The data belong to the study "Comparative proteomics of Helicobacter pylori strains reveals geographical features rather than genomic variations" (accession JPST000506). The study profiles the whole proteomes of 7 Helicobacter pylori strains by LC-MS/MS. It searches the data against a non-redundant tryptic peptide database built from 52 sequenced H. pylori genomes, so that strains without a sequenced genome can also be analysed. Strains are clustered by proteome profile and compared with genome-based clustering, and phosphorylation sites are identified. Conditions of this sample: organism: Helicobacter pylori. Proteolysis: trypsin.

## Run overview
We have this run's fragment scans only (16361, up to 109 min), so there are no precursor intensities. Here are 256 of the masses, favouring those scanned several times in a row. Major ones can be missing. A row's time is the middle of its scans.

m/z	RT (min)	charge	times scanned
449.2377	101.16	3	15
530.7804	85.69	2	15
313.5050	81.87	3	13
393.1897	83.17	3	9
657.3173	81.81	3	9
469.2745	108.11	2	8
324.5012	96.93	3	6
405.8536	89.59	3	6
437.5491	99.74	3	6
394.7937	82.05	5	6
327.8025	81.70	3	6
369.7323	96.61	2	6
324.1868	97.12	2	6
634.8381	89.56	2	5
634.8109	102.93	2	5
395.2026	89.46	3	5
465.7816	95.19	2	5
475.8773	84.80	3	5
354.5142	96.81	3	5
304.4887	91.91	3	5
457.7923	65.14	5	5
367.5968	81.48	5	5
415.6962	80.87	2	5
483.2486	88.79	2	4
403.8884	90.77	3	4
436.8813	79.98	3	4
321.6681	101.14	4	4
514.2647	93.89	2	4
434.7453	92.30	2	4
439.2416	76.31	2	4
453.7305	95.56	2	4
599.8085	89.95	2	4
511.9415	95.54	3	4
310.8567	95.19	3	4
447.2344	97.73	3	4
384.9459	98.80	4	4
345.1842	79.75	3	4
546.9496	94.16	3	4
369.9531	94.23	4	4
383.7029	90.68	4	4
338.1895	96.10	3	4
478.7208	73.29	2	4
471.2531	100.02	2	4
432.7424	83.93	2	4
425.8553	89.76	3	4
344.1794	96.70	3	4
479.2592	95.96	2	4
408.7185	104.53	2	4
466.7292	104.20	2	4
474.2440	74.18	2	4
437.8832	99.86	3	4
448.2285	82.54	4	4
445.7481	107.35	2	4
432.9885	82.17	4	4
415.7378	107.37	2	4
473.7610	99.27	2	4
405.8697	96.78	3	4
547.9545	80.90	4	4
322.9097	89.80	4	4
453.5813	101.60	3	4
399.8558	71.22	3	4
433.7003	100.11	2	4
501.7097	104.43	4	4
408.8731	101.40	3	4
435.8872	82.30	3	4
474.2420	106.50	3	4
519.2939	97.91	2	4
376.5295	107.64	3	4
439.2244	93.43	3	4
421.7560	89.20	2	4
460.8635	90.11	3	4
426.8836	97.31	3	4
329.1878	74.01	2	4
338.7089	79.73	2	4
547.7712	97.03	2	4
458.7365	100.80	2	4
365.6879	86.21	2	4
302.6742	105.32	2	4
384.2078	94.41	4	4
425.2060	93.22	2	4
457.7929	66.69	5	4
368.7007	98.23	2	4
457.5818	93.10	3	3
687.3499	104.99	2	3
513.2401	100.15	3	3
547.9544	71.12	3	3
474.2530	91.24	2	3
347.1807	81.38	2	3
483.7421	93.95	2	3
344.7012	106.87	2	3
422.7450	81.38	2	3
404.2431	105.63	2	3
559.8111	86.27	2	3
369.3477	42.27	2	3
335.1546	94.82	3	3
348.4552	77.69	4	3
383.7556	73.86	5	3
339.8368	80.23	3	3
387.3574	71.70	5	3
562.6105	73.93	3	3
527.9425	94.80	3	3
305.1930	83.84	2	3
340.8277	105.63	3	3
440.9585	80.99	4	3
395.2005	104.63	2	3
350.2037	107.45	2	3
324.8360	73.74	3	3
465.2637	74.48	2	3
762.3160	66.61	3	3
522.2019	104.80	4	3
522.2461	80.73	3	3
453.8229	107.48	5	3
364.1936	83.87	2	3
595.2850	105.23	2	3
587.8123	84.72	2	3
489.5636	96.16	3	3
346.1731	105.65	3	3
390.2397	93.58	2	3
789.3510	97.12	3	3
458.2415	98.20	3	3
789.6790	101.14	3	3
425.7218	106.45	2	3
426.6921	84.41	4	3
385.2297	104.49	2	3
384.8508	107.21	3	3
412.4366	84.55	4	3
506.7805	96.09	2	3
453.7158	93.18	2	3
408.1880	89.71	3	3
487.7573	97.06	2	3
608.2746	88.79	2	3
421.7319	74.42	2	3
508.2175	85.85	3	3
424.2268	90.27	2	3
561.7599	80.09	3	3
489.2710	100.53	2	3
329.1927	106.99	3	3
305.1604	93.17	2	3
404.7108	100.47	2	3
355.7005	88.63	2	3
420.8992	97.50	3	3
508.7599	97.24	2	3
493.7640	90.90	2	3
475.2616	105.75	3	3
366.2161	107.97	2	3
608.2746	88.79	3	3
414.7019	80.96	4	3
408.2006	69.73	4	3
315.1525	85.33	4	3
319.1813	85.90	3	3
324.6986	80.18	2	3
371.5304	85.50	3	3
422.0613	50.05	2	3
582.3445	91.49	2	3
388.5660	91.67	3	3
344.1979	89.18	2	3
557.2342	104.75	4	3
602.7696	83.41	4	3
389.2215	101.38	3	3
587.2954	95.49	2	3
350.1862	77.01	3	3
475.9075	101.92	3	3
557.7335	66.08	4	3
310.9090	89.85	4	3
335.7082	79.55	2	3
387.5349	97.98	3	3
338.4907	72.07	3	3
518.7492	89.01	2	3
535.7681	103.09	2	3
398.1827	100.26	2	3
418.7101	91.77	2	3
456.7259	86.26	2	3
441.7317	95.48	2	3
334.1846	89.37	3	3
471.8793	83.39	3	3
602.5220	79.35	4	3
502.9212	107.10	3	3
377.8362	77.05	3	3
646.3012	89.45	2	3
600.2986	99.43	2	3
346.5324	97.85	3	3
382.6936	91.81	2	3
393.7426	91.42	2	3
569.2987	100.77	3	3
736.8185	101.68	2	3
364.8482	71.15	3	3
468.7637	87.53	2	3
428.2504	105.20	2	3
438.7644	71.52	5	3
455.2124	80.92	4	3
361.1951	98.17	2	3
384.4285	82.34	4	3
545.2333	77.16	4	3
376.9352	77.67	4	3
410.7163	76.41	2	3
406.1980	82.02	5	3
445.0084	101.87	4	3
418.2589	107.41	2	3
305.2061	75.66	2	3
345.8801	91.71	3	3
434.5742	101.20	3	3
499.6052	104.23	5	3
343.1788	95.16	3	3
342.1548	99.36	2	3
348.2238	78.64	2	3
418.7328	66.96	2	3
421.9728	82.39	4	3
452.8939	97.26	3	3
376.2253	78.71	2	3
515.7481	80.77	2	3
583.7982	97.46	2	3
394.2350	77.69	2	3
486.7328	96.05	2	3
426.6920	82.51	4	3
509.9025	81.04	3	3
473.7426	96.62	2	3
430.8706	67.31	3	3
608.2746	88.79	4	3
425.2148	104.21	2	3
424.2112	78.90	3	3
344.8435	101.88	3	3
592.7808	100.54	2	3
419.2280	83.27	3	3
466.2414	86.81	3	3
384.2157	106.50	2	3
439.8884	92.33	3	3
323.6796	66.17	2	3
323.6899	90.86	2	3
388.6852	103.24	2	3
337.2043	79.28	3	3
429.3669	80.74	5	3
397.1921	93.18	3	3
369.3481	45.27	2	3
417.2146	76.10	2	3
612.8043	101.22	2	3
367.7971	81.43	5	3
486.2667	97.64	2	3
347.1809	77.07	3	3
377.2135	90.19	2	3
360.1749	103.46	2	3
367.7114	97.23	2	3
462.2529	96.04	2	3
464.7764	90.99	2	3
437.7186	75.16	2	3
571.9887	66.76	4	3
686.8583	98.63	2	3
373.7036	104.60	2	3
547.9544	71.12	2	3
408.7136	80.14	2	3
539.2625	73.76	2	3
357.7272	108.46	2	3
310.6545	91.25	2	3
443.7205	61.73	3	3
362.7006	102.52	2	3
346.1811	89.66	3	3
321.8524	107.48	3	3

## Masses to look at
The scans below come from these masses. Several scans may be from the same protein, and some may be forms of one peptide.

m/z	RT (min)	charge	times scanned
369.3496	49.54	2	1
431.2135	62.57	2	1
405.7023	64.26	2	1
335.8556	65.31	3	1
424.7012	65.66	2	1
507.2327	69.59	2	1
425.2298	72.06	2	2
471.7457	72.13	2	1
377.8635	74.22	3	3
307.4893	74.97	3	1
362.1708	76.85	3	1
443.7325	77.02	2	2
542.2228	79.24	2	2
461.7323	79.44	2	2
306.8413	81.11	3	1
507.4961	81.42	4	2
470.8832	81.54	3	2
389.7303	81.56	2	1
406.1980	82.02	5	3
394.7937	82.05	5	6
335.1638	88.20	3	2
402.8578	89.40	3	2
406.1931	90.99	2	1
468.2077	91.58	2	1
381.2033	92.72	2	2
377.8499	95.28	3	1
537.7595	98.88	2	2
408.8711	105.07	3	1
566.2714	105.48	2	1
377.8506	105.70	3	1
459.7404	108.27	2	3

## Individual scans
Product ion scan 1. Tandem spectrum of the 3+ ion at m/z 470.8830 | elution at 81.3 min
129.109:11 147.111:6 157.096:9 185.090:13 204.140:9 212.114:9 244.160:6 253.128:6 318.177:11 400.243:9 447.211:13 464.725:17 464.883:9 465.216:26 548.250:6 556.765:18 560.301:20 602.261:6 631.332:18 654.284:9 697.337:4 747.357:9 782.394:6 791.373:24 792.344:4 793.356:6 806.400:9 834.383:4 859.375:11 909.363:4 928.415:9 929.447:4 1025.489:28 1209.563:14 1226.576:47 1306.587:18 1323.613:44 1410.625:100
Peak assignments:
147.111 y1
318.177 y3
447.211 y4
560.301 y5
631.332 y6
791.373 y7
928.415 y8
464.725 y8^2
1025.489 y9
556.765 y10^2
1226.576 y11
1323.613 y12
185.090 b2
548.250 y10-NH3^2
1306.587 y12-NH3
602.261 b6-H2O
157.096 a2
464.883 precursor-H2O^3
465.216 precursor-NH3^3
Peptide: SPNSPHC[Carbamidomethyl]AIENGK
Certainty: very high
Source protein: GMP synthase [glutamine-hydrolyzing] (guaA, O25165)

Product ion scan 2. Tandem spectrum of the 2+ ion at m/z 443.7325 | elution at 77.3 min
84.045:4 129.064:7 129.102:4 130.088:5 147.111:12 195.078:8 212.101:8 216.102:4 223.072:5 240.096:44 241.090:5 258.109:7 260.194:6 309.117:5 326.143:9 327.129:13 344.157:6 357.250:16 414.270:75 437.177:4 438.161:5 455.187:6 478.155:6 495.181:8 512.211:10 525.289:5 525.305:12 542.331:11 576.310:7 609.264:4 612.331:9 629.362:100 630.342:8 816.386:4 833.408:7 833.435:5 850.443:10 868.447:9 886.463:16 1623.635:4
Peak assignments:
147.111 y1
260.194 y2
357.250 y3
414.270 y4
542.331 y5
629.362 y6
258.109 b2
129.102 y1-H2O
130.088 y1-NH3
525.305 y5-NH3
612.331 y6-NH3
240.096 b2-H2O
327.129 b3-H2O
455.187 b4-H2O
512.211 b5-H2O
609.264 b6-H2O
886.463 precursor
326.143 int QSQ-H2O
344.157 int QSQ
84.045 immonium E-H2O
Peptide: EQSQGPLK
Certainty: very high
Source protein: Outer membrane protein (EGM89_04190, A0AB74KR16)

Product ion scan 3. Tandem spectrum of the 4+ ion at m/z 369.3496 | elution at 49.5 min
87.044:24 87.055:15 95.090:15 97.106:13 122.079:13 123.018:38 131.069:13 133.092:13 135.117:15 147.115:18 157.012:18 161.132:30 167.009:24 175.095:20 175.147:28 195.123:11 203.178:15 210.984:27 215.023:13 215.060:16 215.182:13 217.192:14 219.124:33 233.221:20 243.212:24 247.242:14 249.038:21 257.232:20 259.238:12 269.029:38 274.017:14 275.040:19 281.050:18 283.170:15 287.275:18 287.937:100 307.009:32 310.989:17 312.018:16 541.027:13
Peak assignments: nothing assigned
Peptide: not identified

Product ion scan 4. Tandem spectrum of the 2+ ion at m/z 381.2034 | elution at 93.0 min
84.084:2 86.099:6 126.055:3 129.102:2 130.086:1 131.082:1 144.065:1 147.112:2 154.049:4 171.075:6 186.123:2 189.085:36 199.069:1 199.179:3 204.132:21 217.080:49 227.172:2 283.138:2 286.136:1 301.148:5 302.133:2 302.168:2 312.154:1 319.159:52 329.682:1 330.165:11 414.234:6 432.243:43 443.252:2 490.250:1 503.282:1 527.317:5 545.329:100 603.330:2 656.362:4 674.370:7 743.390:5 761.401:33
Peak assignments:
147.112 y1
204.132 y2
319.159 y3
432.243 y4
545.329 y5
674.370 y6
217.080 b2
330.165 b3
443.252 b4
129.102 y1-H2O
130.086 y1-NH3
186.123 y2-H2O
301.148 y3-H2O
302.133 y3-NH3
414.234 y4-H2O
656.362 y6-H2O
199.069 b2-H2O
312.154 b3-H2O
189.085 a2
302.168 a3
761.401 precursor
199.179 int II-CO
227.172 int II
286.136 int IN[Deamidated]G
Peptide: SEIIN[Deamidated]GK
Certainty: very high
Source protein: DUF953 domain-containing protein (C2R72_00835, A0A2T6Q139)

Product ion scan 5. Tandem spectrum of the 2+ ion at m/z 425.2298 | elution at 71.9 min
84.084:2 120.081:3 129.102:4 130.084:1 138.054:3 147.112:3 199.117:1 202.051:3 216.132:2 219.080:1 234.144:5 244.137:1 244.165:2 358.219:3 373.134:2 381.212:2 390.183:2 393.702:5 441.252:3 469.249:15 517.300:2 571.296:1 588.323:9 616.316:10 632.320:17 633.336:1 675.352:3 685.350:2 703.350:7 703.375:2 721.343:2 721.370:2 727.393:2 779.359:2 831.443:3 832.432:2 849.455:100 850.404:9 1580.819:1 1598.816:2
Peak assignments:
147.112 y1
234.144 y2
381.212 y3
244.137 b2
469.249 b4
616.316 b5
703.350 b6
129.102 y1-H2O
130.084 y1-NH3
216.132 y2-H2O
441.252 a4
588.323 a5
675.352 a6
849.455 precursor
120.081 immonium F
Peptide: RSPQFSK
Certainty: high
Source protein: Small ribosomal subunit protein uS9 (rpsI, P66637)

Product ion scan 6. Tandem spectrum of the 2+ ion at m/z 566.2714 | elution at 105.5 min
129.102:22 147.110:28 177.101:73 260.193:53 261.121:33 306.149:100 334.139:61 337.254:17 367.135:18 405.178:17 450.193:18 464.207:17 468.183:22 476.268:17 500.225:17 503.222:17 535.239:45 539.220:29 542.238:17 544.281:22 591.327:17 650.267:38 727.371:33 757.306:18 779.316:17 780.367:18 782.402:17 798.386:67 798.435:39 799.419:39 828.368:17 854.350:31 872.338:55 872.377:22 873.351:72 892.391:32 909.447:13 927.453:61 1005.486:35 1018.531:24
Peak assignments:
147.110 y1
260.193 y2
476.268 y4
727.371 y6
927.453 y8
334.139 b2
405.178 b3
542.238 b4
872.338 b7
129.102 y1-H2O
909.447 y8-H2O
854.350 b7-H2O
177.101 a1
306.149 a2
468.183 int HNTD
Peptide: [Carbamidomethyl]-FEAHNTDLK
Certainty: high
Source protein: Acetone carboxylase subunit alpha (B0X64_08135, A0A293S2I2)

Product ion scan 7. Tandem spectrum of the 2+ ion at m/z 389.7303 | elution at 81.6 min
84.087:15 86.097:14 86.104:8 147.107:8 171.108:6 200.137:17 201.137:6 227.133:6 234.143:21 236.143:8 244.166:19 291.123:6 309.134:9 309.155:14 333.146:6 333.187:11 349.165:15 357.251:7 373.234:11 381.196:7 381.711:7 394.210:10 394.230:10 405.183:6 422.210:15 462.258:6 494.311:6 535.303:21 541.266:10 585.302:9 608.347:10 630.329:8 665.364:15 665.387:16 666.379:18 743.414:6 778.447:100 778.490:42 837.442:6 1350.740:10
Peak assignments:
244.166 y2
357.251 y3
494.311 y4
608.347 y5
665.364 y6
333.187 y6^2
422.210 b4
535.303 b5
405.183 b4-NH3
86.097 immonium L/I
Peptide: IGNHLPK
Certainty: very high
Source protein: a variant or close relative of PDZ domain-containing protein (B0X56_08830, A0ABD6QUS0)

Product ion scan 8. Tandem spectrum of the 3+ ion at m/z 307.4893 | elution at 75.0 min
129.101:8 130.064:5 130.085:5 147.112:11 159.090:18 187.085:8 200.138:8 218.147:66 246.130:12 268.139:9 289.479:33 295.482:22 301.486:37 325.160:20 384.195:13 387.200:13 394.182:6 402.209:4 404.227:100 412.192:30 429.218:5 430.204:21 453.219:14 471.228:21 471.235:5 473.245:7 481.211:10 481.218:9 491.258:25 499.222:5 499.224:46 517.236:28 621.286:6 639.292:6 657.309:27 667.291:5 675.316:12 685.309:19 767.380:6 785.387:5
Peak assignments:
147.112 y1
218.147 y2
404.227 y3
491.258 y4
246.130 y4^2
430.204 b4
517.236 b5
129.101 y1-H2O
130.085 y1-NH3
200.138 y2-H2O
387.200 y3-NH3
473.245 y4-H2O
268.139 b2-H2O
325.160 b3-H2O
412.192 b4-H2O
499.224 b5-H2O
685.309 b6-H2O
402.209 a4
301.486 precursor-H2O^3
159.090 immonium W
Peptide: ERGSSWAK
Certainty: very high
Source protein: DNA primase small subunit domain protein (NCTC13094_00476, A0A377RL45)

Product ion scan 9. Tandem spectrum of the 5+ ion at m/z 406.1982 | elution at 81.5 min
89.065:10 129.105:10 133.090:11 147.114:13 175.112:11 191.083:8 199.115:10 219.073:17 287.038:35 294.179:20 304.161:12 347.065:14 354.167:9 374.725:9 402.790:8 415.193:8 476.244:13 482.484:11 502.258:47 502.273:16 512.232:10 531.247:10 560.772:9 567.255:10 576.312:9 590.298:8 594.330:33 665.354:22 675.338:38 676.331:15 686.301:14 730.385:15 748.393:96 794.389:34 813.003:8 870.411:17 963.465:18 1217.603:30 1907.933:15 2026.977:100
Peak assignments:
304.161 y2
502.258 y4
676.331 y6
870.411 y7
560.772 y9^2
1217.603 y10
963.465 y17^2
1907.933 y17-H2O
402.790 precursor-NH3^5
2026.977 precursor
Peptide: TAHQSSPTPHIH[Carbamidomethyl]SSPTER
Certainty: low
Source protein: a variant or close relative of Cell division protein FtsA (ftsA, Q9ZKM3), if the peptide is right

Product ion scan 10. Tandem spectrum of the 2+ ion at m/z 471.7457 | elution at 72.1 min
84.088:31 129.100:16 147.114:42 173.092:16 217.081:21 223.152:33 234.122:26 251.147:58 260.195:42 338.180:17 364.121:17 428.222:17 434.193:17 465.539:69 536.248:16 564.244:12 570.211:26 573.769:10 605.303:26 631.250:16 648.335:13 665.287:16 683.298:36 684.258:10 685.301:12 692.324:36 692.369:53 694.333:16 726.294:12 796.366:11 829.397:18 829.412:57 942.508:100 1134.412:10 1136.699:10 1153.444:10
Peak assignments:
147.114 y1
260.195 y2
605.303 y5
829.412 y7
251.147 b2
338.180 b3
683.298 b6
796.366 b7
129.100 y1-H2O
536.248 b5-H2O
665.287 b6-H2O
223.152 a2
Peptide: IHSESEIK
Certainty: high
Source protein: ATP-dependent metallopeptidase FtsH/Yme1/Tma family protein (HGK51_01470, A0ABD7CB16)

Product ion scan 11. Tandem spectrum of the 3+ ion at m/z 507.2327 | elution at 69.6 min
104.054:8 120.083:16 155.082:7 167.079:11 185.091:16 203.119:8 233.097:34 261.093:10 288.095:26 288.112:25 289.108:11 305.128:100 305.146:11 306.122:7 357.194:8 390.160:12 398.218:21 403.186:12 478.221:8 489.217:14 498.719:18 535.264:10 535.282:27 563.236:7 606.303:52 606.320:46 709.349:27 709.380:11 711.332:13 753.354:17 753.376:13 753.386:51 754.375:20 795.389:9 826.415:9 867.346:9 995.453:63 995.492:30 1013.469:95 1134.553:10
Peak assignments: nothing assigned
Peptide: unknown

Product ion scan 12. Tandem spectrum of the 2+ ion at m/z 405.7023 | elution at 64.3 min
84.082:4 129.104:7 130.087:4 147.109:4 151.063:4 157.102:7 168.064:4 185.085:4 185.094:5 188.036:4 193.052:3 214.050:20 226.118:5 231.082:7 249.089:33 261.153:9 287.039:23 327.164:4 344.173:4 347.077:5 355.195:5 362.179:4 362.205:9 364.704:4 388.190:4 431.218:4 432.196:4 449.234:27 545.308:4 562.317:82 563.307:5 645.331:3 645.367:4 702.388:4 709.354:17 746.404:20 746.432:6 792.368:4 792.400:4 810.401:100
Peak assignments:
261.153 y2
362.205 y3
449.234 y4
562.317 y5
709.354 y6
249.089 b2
362.179 b3
130.087 y1-NH3
431.218 y4-H2O
231.082 b2-H2O
810.401 precursor
Peptide: TM[Oxidation]LSTNK
Certainty: very high
Source protein: Outer membrane protein (EGM89_04190, A0AB74KR16)

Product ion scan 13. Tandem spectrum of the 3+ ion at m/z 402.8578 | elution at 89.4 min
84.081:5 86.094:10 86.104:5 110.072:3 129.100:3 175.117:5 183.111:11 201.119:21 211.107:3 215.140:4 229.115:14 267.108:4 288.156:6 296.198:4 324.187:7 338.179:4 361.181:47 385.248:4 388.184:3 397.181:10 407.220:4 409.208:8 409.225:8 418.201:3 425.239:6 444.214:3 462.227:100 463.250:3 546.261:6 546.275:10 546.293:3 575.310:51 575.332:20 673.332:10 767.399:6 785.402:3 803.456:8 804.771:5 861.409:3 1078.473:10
Peak assignments:
175.117 y1
338.179 y2
409.225 y3
546.275 y4
861.409 y7
1078.473 y9
397.181 precursor-NH3^3
84.081 immonium K-NH3
86.094 immonium L/I
110.072 immonium H
Peptide: KGC[Carbamidomethyl]DSLHAYR
Certainty: high
Source protein: Anthranilate synthase component 1 (trpE, O25869)

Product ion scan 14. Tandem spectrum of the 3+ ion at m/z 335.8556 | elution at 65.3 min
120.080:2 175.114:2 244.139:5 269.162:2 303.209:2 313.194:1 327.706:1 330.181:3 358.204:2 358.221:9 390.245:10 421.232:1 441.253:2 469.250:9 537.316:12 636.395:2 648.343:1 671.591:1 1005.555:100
Relative to scan 5, this peptide measures about 156.10 Da heavier. Recurring here: scan 5's b2 and b4. Moved by the same mass: scan 5's y1 to 303.209 (y2 here), y2 to 390.245 (y3 here), y3 to 537.316 (y4 here).
Peak assignments:
303.209 y2
390.245 y3
537.316 y4
269.162 y4^2
244.139 b2
469.250 b4
648.343 y5-NH3
313.194 a3
441.253 a4
330.181 precursor-NH3^3
1005.555 precursor
120.080 immonium F
Peptide: RSPQFSKR
Certainty: very high
Source protein: Small ribosomal subunit protein uS9 (rpsI, P66637)

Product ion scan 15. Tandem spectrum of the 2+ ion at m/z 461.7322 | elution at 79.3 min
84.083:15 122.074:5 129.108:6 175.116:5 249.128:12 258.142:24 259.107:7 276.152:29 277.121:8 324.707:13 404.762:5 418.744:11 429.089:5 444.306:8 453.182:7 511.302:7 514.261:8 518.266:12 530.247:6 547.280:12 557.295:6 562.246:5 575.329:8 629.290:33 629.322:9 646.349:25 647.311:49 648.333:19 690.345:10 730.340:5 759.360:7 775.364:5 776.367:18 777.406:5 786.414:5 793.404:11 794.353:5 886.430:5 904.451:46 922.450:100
Peak assignments:
276.152 y2
547.280 y4
646.349 y5
277.121 b2
647.311 b5
776.367 b6
258.142 y2-H2O
530.247 y4-NH3
629.322 y5-NH3
259.107 b2-H2O
249.128 a2
518.266 int FVRD
Peptide: EFVRDEK
Certainty: low
Source protein: Ribonuclease Y (rny, O25455), if the peptide is right

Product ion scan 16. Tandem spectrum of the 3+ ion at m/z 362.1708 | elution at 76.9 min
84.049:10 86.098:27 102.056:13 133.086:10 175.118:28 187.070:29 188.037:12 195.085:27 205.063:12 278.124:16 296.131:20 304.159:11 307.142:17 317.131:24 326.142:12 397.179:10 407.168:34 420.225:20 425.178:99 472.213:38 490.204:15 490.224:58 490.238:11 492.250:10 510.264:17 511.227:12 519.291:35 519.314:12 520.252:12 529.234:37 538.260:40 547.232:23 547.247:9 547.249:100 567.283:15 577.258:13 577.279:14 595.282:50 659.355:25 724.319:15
Peak assignments:
175.118 y1
304.159 y2
490.224 y4
547.247 y5
195.085 b2
296.131 b3
425.178 b4
538.260 b5
595.282 b6
724.319 b7
472.213 y4-H2O
529.234 y5-H2O
278.124 b3-H2O
407.168 b4-H2O
520.252 b5-H2O
577.279 b6-H2O
397.179 a4
510.264 a5
567.283 a6
187.070 int GE
86.098 immonium L/I
102.056 immonium E
Peptide: GHTELGEGER
Certainty: very high
Source protein: DNA primase small subunit domain protein (NCTC13094_00476, A0A377RL45)

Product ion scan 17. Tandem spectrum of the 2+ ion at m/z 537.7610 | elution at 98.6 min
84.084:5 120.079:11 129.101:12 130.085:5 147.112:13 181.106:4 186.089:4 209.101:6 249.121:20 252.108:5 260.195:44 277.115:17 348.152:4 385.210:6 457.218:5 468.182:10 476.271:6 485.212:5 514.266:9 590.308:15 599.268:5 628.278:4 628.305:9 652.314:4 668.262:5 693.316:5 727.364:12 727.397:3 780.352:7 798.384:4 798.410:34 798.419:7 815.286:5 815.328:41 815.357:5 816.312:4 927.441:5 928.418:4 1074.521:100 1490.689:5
Against scan 6, this peptide measures about 57.02 Da lighter. The peaks in common include that scan's y1, y2, y4, y6 and y8. Shifted by that mass: scan 6's b2 to 277.115, b3 to 348.152, b4 to 485.212, b7 to 815.328.
Peak assignments:
147.112 y1
260.195 y2
476.271 y4
590.308 y5
727.364 y6
798.410 y7
927.441 y8
277.115 b2
348.152 b3
485.212 b4
599.268 b5
815.328 b7
928.418 b8
129.101 y1-H2O
130.085 y1-NH3
249.121 a2
457.218 a4
1074.521 precursor
181.106 int AH-CO
209.101 int AH
252.108 int HN
468.182 int HNTD
120.079 immonium F
Peptide: FEAHNTDLK
Certainty: very high
Source protein: Acetone carboxylase subunit alpha (B0X64_08135, A0A293S2I2)

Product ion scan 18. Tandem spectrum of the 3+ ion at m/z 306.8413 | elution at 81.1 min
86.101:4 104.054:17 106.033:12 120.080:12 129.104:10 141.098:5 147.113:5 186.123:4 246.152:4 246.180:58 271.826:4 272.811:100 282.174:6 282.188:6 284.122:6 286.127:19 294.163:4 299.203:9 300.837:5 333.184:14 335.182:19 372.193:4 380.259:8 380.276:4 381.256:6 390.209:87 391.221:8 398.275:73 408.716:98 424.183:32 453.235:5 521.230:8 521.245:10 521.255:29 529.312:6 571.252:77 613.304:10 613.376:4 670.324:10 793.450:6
Peak assignments:
246.152 y2
333.184 y3
390.209 y4
521.255 y5
299.203 b2
398.275 b3
529.312 b4
372.193 y4-H2O
282.174 b2-NH3
141.098 b2-H2O^2
380.259 b3-H2O
381.256 b3-NH3
300.837 precursor-H2O^3
104.054 immonium M
Peptide: K[Carbamidomethyl]IVMGSAR
Certainty: low
Lower-ranked matches: [Carbamidomethyl]-KIVMGSAR, low
Source protein: Large ribosomal subunit protein uL11 (rplK, P66052)

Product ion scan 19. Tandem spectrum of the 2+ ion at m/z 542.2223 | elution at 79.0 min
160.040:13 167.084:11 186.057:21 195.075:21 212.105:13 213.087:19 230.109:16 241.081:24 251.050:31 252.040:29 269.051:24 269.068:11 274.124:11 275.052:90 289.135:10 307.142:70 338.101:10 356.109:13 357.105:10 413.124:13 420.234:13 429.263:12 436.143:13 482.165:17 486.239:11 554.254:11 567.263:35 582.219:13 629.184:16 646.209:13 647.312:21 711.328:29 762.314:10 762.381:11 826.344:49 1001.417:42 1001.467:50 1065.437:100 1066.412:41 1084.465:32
Peak assignments:
307.142 y2
420.234 y3
567.263 y4
711.328 y6
826.344 y7
289.135 y2-H2O
241.081 b2-NH3
356.109 b3-NH3
413.124 b4-NH3
646.209 b6-H2O
230.109 a2
Peptide: QEDGSM[Oxidation]LC[Carbamidomethyl]K
Certainty: very high
Source protein: a variant or close relative of Thioredoxin reductase (trxB, P56431)

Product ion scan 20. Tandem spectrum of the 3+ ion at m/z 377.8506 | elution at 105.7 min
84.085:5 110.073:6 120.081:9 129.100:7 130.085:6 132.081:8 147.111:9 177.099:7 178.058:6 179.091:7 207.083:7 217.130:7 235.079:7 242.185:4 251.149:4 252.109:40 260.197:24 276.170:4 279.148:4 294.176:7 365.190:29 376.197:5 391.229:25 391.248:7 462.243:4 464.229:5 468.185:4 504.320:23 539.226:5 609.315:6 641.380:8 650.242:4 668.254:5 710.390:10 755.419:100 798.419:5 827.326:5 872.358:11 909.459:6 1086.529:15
Same neutral mass as scan 6, at another charge and at about the same time. The peaks in common include that scan's b7, y1 and y2.
Peak assignments:
147.111 y1
260.197 y2
798.419 y7
464.229 y8^2
872.358 b7
130.085 y1-NH3
242.185 y2-H2O
909.459 y8-H2O
177.099 a1
110.073 immonium H
120.081 immonium F
Peptide: [Carbamidomethyl]-FEAHNTDLK
Certainty: moderate
Source protein: Acetone carboxylase subunit alpha (B0X64_08135, A0A293S2I2), if the peptide is right

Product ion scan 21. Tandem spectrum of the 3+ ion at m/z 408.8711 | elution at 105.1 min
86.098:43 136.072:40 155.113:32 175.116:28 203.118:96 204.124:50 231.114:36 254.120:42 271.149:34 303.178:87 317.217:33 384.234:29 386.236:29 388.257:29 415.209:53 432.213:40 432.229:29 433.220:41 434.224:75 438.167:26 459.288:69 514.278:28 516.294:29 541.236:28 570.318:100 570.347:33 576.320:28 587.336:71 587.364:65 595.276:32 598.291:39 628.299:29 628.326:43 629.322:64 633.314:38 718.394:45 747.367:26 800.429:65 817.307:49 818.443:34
Peak assignments: nothing assigned
Peptide: unidentified

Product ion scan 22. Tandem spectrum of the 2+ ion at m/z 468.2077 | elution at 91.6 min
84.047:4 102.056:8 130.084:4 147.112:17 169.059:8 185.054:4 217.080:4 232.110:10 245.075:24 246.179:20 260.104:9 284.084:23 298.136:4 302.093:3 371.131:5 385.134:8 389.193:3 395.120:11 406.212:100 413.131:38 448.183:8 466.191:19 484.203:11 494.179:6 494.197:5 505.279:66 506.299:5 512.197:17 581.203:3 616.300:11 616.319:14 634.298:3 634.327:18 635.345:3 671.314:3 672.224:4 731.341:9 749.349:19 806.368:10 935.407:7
Peak assignments:
147.112 y1
246.179 y2
406.212 y3
505.279 y4
634.327 y5
749.349 y6
806.368 y7
302.093 b3
130.084 y1-NH3
616.319 y5-H2O
731.341 y6-H2O
169.059 b2-H2O
284.084 b3-H2O
413.131 b4-H2O
512.197 b5-H2O
672.224 b6-H2O
102.056 a1
935.407 precursor
217.080 int DE-CO
232.110 int VC[Carbamidomethyl]-CO
245.075 int DE
260.104 int VC[Carbamidomethyl]
Peptide: EGDEVC[Carbamidomethyl]VK
Certainty: very high
Source protein: a variant or close relative of Small ribosomal subunit protein bS1 (rpsA, P56008)

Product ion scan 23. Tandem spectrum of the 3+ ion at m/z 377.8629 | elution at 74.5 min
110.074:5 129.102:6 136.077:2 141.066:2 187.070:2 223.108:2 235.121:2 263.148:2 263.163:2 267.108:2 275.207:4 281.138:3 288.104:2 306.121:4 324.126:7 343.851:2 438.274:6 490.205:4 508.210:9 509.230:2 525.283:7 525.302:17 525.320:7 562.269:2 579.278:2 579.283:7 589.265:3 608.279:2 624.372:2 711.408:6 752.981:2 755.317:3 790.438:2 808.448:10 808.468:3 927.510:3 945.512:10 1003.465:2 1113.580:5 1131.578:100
Peak assignments:
275.207 y2
438.274 y3
525.302 y4
624.372 y5
711.408 y6
808.448 y7
945.512 y8
187.070 b2
324.126 b3
508.210 b5
129.102 y1-H2O
790.438 y7-H2O
927.510 y8-H2O
306.121 b3-H2O
490.205 b5-H2O
589.265 b6-H2O
1131.578 precursor
110.074 immonium H
136.077 immonium Y
Peptide: GEHPSVSYKK
Certainty: very high
Source protein: Small ribosomal subunit protein bS1 (rpsA, P56008)

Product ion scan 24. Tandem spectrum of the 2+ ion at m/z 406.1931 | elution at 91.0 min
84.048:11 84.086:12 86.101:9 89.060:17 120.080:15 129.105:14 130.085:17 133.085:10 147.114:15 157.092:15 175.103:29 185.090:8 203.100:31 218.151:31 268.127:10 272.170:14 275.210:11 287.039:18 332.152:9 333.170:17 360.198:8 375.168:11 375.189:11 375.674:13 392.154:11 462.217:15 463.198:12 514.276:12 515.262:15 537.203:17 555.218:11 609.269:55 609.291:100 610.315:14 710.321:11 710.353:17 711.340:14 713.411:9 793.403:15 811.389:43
Peak assignments:
147.114 y1
218.151 y2
462.217 y4
609.291 y5
710.353 y6
203.100 b2
129.105 y1-H2O
130.085 y1-NH3
185.090 b2-H2O
811.389 precursor
120.080 immonium F
Peptide: TTFEN[Deamidated]AK
Certainty: high
Source protein: Cytosol aminopeptidase (pepA, O25294)

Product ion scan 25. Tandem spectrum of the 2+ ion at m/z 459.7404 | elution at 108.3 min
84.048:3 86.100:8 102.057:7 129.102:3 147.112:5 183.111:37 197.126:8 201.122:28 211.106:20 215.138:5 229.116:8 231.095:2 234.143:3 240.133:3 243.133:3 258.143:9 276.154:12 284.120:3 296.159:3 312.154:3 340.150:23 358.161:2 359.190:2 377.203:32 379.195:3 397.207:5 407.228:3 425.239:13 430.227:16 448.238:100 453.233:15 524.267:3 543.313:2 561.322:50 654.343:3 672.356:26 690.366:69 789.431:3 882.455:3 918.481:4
Peak assignments:
147.112 y1
276.154 y2
377.203 y3
448.238 y4
561.322 y5
690.366 y6
789.431 y7
229.116 b2
358.161 b3
129.102 y1-H2O
258.143 y2-H2O
359.190 y3-H2O
430.227 y4-H2O
543.313 y5-H2O
672.356 y6-H2O
211.106 b2-H2O
340.150 b3-H2O
453.233 b4-H2O
524.267 b5-H2O
102.057 a1
201.122 a2
215.138 int EI-CO
231.095 int TE
243.133 int EI
Peptide: EVEIATEK
Certainty: very high
Source protein: HAD-IA family hydrolase (F7218_05760, A0A7K1P1K4)

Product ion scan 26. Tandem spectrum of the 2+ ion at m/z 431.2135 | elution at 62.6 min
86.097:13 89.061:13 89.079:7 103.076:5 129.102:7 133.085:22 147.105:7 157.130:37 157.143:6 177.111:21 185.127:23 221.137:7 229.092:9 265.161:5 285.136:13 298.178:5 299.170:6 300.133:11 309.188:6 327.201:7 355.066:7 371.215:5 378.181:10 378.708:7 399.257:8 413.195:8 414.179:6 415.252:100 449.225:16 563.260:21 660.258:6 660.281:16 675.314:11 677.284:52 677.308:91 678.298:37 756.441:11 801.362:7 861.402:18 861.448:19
Peak assignments:
378.181 y3
449.225 y4
563.260 y5
677.308 y6
185.127 b2
299.170 b3
129.102 y1-H2O
660.281 y6-NH3
300.133 int NNA
86.097 immonium L/I
Peptide: AINNAC[Carbamidomethyl]AK
Certainty: very high
Source protein: Cell division protein FtsA (ftsA, Q9ZKM3)

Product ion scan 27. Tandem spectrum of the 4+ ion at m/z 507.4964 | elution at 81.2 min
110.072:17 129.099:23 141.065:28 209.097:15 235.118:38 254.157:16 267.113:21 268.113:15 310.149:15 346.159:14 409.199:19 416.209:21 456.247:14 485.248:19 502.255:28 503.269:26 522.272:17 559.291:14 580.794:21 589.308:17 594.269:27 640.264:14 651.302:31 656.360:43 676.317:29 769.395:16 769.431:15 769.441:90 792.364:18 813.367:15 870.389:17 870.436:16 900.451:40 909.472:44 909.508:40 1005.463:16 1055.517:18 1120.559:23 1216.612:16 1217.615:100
Peak assignments:
502.255 y4
676.317 y6
870.389 y7
1120.559 y9
1217.615 y10
310.149 b3
651.302 y11-NH3^2
594.269 b6-H2O
346.159 b7-H2O^2
792.364 b8-H2O
110.072 immonium H
Peptide: TAHQSSPTPHIH[Carbamidomethyl]SSPTER
Certainty: very low
Lower-ranked matches: TAHQSSPTPH[Carbamidomethyl]IHSSPTER, very low; TAH[Carbamidomethyl]QSSPTPHIHSSPTER, very low
Source protein: a variant or close relative of Cell division protein FtsA (ftsA, Q9ZKM3), if the peptide is right

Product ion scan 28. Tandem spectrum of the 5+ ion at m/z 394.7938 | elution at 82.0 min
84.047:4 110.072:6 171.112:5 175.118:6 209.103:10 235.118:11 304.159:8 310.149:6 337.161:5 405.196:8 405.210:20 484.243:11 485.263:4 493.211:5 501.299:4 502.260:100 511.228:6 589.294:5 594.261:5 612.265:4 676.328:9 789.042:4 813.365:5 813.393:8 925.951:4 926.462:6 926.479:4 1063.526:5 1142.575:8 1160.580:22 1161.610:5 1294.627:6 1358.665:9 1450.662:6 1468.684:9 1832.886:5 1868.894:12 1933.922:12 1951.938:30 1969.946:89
Peak assignments:
175.118 y1
304.159 y2
405.210 y3
502.260 y4
589.294 y5
676.328 y6
813.393 y7
926.462 y8
1063.526 y9
1160.580 y10
1358.665 y12
1868.894 y17
310.149 b3
612.265 b6
1294.627 b12
1468.684 b14
484.243 y4-H2O
1142.575 y10-H2O
925.951 y17-H2O^2
594.261 b6-H2O
1450.662 b14-H2O
1969.946 precursor
209.103 int AH
235.118 int PH
337.161 int AHQ
485.263 int PHIH
110.072 immonium H
Peptide: TAHQSSPTPHIHSSPTER
Certainty: very high
Source protein: a variant or close relative of Cell division protein FtsA (ftsA, Q9ZKM3)

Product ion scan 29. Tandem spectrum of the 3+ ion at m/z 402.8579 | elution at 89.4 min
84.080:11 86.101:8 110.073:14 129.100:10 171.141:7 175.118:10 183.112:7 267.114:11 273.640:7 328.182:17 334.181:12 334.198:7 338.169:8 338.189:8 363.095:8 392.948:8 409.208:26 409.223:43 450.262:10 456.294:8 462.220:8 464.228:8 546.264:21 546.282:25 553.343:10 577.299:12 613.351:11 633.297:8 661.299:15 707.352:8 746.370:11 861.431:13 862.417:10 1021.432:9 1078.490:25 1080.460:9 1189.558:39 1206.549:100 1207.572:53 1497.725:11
The same precursor as scan 13 and at about the same time. Shared peaks include that scan's y1, y2, y3, y4 and y9.
Peak assignments:
175.118 y1
338.189 y2
409.223 y3
546.282 y4
273.640 y4^2
861.431 y7
1021.432 y8
1078.490 y9
661.299 b6
84.080 immonium K-NH3
110.073 immonium H
Peptide: KGC[Carbamidomethyl]DSLHAYR
Certainty: very high
Source protein: Anthranilate synthase component 1 (trpE, O25869)

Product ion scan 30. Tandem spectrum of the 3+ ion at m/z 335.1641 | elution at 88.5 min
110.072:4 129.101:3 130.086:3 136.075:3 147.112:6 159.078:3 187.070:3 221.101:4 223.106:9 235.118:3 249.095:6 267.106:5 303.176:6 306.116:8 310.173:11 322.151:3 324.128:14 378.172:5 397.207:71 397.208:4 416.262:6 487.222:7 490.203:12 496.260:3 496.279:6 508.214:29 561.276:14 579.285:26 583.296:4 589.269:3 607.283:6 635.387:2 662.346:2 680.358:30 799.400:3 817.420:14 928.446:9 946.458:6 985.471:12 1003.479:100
Compared with scan 23, the neutral mass is about 128.10 Da lighter. Recurring here: scan 23's b2, b3 and b5. Moved by the same mass: scan 23's y2 to 147.112 (y1 here), y3 to 310.173 (y2 here), y4 to 397.208 (y3 here), y5 to 496.279 (y4 here), y7 to 680.358 (y6 here).
Peak assignments:
147.112 y1
310.173 y2
397.208 y3
496.279 y4
680.358 y6
817.420 y7
946.458 y8
187.070 b2
324.128 b3
508.214 b5
607.283 b6
129.101 y1-H2O
130.086 y1-NH3
662.346 y6-H2O
799.400 y7-H2O
928.446 y8-H2O
306.116 b3-H2O
490.203 b5-H2O
589.269 b6-H2O
159.078 a2
579.285 a6
1003.479 precursor
322.151 int HPS
110.072 immonium H
136.075 immonium Y
Peptide: GEHPSVSYK
Certainty: very high
Source protein: Small ribosomal subunit protein bS1 (rpsA, P56008)

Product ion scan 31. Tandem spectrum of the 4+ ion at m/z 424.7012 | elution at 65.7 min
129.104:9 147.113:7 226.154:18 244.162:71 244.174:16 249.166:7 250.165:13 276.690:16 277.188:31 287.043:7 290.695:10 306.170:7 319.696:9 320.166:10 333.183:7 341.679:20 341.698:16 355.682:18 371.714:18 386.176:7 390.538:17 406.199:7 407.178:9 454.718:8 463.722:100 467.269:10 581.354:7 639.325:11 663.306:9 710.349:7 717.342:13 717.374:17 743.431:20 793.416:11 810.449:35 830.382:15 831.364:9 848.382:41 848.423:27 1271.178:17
Peak assignments: nothing assigned
Peptide: unidentified

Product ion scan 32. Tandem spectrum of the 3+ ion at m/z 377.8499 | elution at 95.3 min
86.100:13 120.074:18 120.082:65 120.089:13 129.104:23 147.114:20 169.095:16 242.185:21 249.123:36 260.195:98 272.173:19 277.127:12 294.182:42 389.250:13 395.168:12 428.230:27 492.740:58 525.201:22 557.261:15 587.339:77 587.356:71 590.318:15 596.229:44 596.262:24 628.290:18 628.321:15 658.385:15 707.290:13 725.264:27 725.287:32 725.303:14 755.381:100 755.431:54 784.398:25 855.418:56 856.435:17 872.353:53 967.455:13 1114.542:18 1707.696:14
Same neutral mass as scan 6, in a different charge state, but 10 min earlier. A modification may sit on another residue here, which would move the fragments between the two sites. Shared peaks include scan 6's b7, y1 and y2.
Peak assignments:
147.114 y1
260.195 y2
590.318 y5
784.398 y6
855.418 y7
492.740 y8^2
872.353 b7
242.185 y2-H2O
967.455 y8-NH3
249.123 a2
395.168 int EAH[Carbamidomethyl]
525.201 int H[Carbamidomethyl]NTD
120.082 immonium F
Peptide: FEAH[Carbamidomethyl]NTDLK
Certainty: high
Source protein: Acetone carboxylase subunit alpha (B0X64_08135, A0A293S2I2)

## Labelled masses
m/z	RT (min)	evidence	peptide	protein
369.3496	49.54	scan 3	unlabelled	-
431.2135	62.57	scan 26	AINNAC[Carbamidomethyl]AK	ftsA
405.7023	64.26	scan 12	TM[Oxidation]LSTNK	Outer membrane protein (A0AB74KR16)
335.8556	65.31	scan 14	RSPQFSKR	rpsI
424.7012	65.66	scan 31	unlabelled	-
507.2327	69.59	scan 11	unlabelled	-
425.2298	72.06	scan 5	RSPQFSK	rpsI
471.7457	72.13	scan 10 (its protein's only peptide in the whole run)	IHSESEIK	ATP-dependent metallopeptidase FtsH/Yme1/Tma family protein (A0ABD7CB16) (rests on one peptide)
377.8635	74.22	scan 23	GEHPSVSYKK	rpsA
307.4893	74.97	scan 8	ERGSSWAK	DNA primase small subunit domain protein (A0A377RL45)
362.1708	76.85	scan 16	GHTELGEGER	DNA primase small subunit domain protein (A0A377RL45)
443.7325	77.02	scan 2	EQSQGPLK	Outer membrane protein (A0AB74KR16)
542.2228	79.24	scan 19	QEDGSM[Oxidation]LC[Carbamidomethyl]K	a variant or close relative of trxB
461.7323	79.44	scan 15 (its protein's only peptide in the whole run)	EFVRDEK (uncertain)	rny, if the peptide is right (rests on one peptide)
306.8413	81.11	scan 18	K[Carbamidomethyl]IVMGSAR (site uncertain)	rplK
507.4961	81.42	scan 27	TAHQSSPTPHIH[Carbamidomethyl]SSPTER (only a guess)	a variant or close relative of ftsA, if the peptide is right
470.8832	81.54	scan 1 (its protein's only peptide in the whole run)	SPNSPHC[Carbamidomethyl]AIENGK	guaA (rests on one peptide)
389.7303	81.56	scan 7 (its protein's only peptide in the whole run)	IGNHLPK	a variant or close relative of PDZ domain-containing protein (A0ABD6QUS0) (rests on one peptide)
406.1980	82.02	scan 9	TAHQSSPTPHIH[Carbamidomethyl]SSPTER (only a guess)	a variant or close relative of ftsA, if the peptide is right
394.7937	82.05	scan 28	TAHQSSPTPHIHSSPTER	a variant or close relative of ftsA
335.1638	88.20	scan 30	GEHPSVSYK	rpsA
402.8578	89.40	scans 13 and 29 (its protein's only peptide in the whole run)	KGC[Carbamidomethyl]DSLHAYR	trpE (rests on one peptide)
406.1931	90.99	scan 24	TTFEN[Deamidated]AK	pepA
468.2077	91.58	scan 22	EGDEVC[Carbamidomethyl]VK	a variant or close relative of rpsA
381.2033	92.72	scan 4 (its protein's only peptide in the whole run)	SEIIN[Deamidated]GK	DUF953 domain-containing protein (A0A2T6Q139) (rests on one peptide)
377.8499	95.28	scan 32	FEAH[Carbamidomethyl]NTDLK	Acetone carboxylase subunit alpha (A0A293S2I2)
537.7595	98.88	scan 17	FEAHNTDLK	Acetone carboxylase subunit alpha (A0A293S2I2)
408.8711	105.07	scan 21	unlabelled	-
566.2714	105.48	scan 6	[Carbamidomethyl]-FEAHNTDLK	Acetone carboxylase subunit alpha (A0A293S2I2)
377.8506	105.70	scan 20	[Carbamidomethyl]-FEAHNTDLK (uncertain)	Acetone carboxylase subunit alpha (A0A293S2I2), if the peptide is right
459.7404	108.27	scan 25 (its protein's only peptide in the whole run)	EVEIATEK	HAD-IA family hydrolase (A0A7K1P1K4) (rests on one peptide)

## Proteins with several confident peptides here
- Scans 2 and 12: 2 peptides of Outer membrane protein (EGM89_04190, A0AB74KR16). These scans cover residues 138-144 and 347-354 of its 388 residues.
- Scans 5 and 14: 2 peptides of Small ribosomal subunit protein uS9 (rpsI, P66637). These scans cover residues 122-129 of its 129 residues.
- Scans 8 and 16: 2 peptides of DNA primase small subunit domain protein (NCTC13094_00476, A0A377RL45). These scans cover residues 120-129 and 171-178 of its 180 residues.
- Scans 22, 23 and 30: 3 peptides of Small ribosomal subunit protein bS1 (rpsA, P56008) or of its close relatives.
- Scans 26 and 28: 2 peptides of Cell division protein FtsA (ftsA, Q9ZKM3) or of its close relatives. Scans 9 and 27 may belong here too.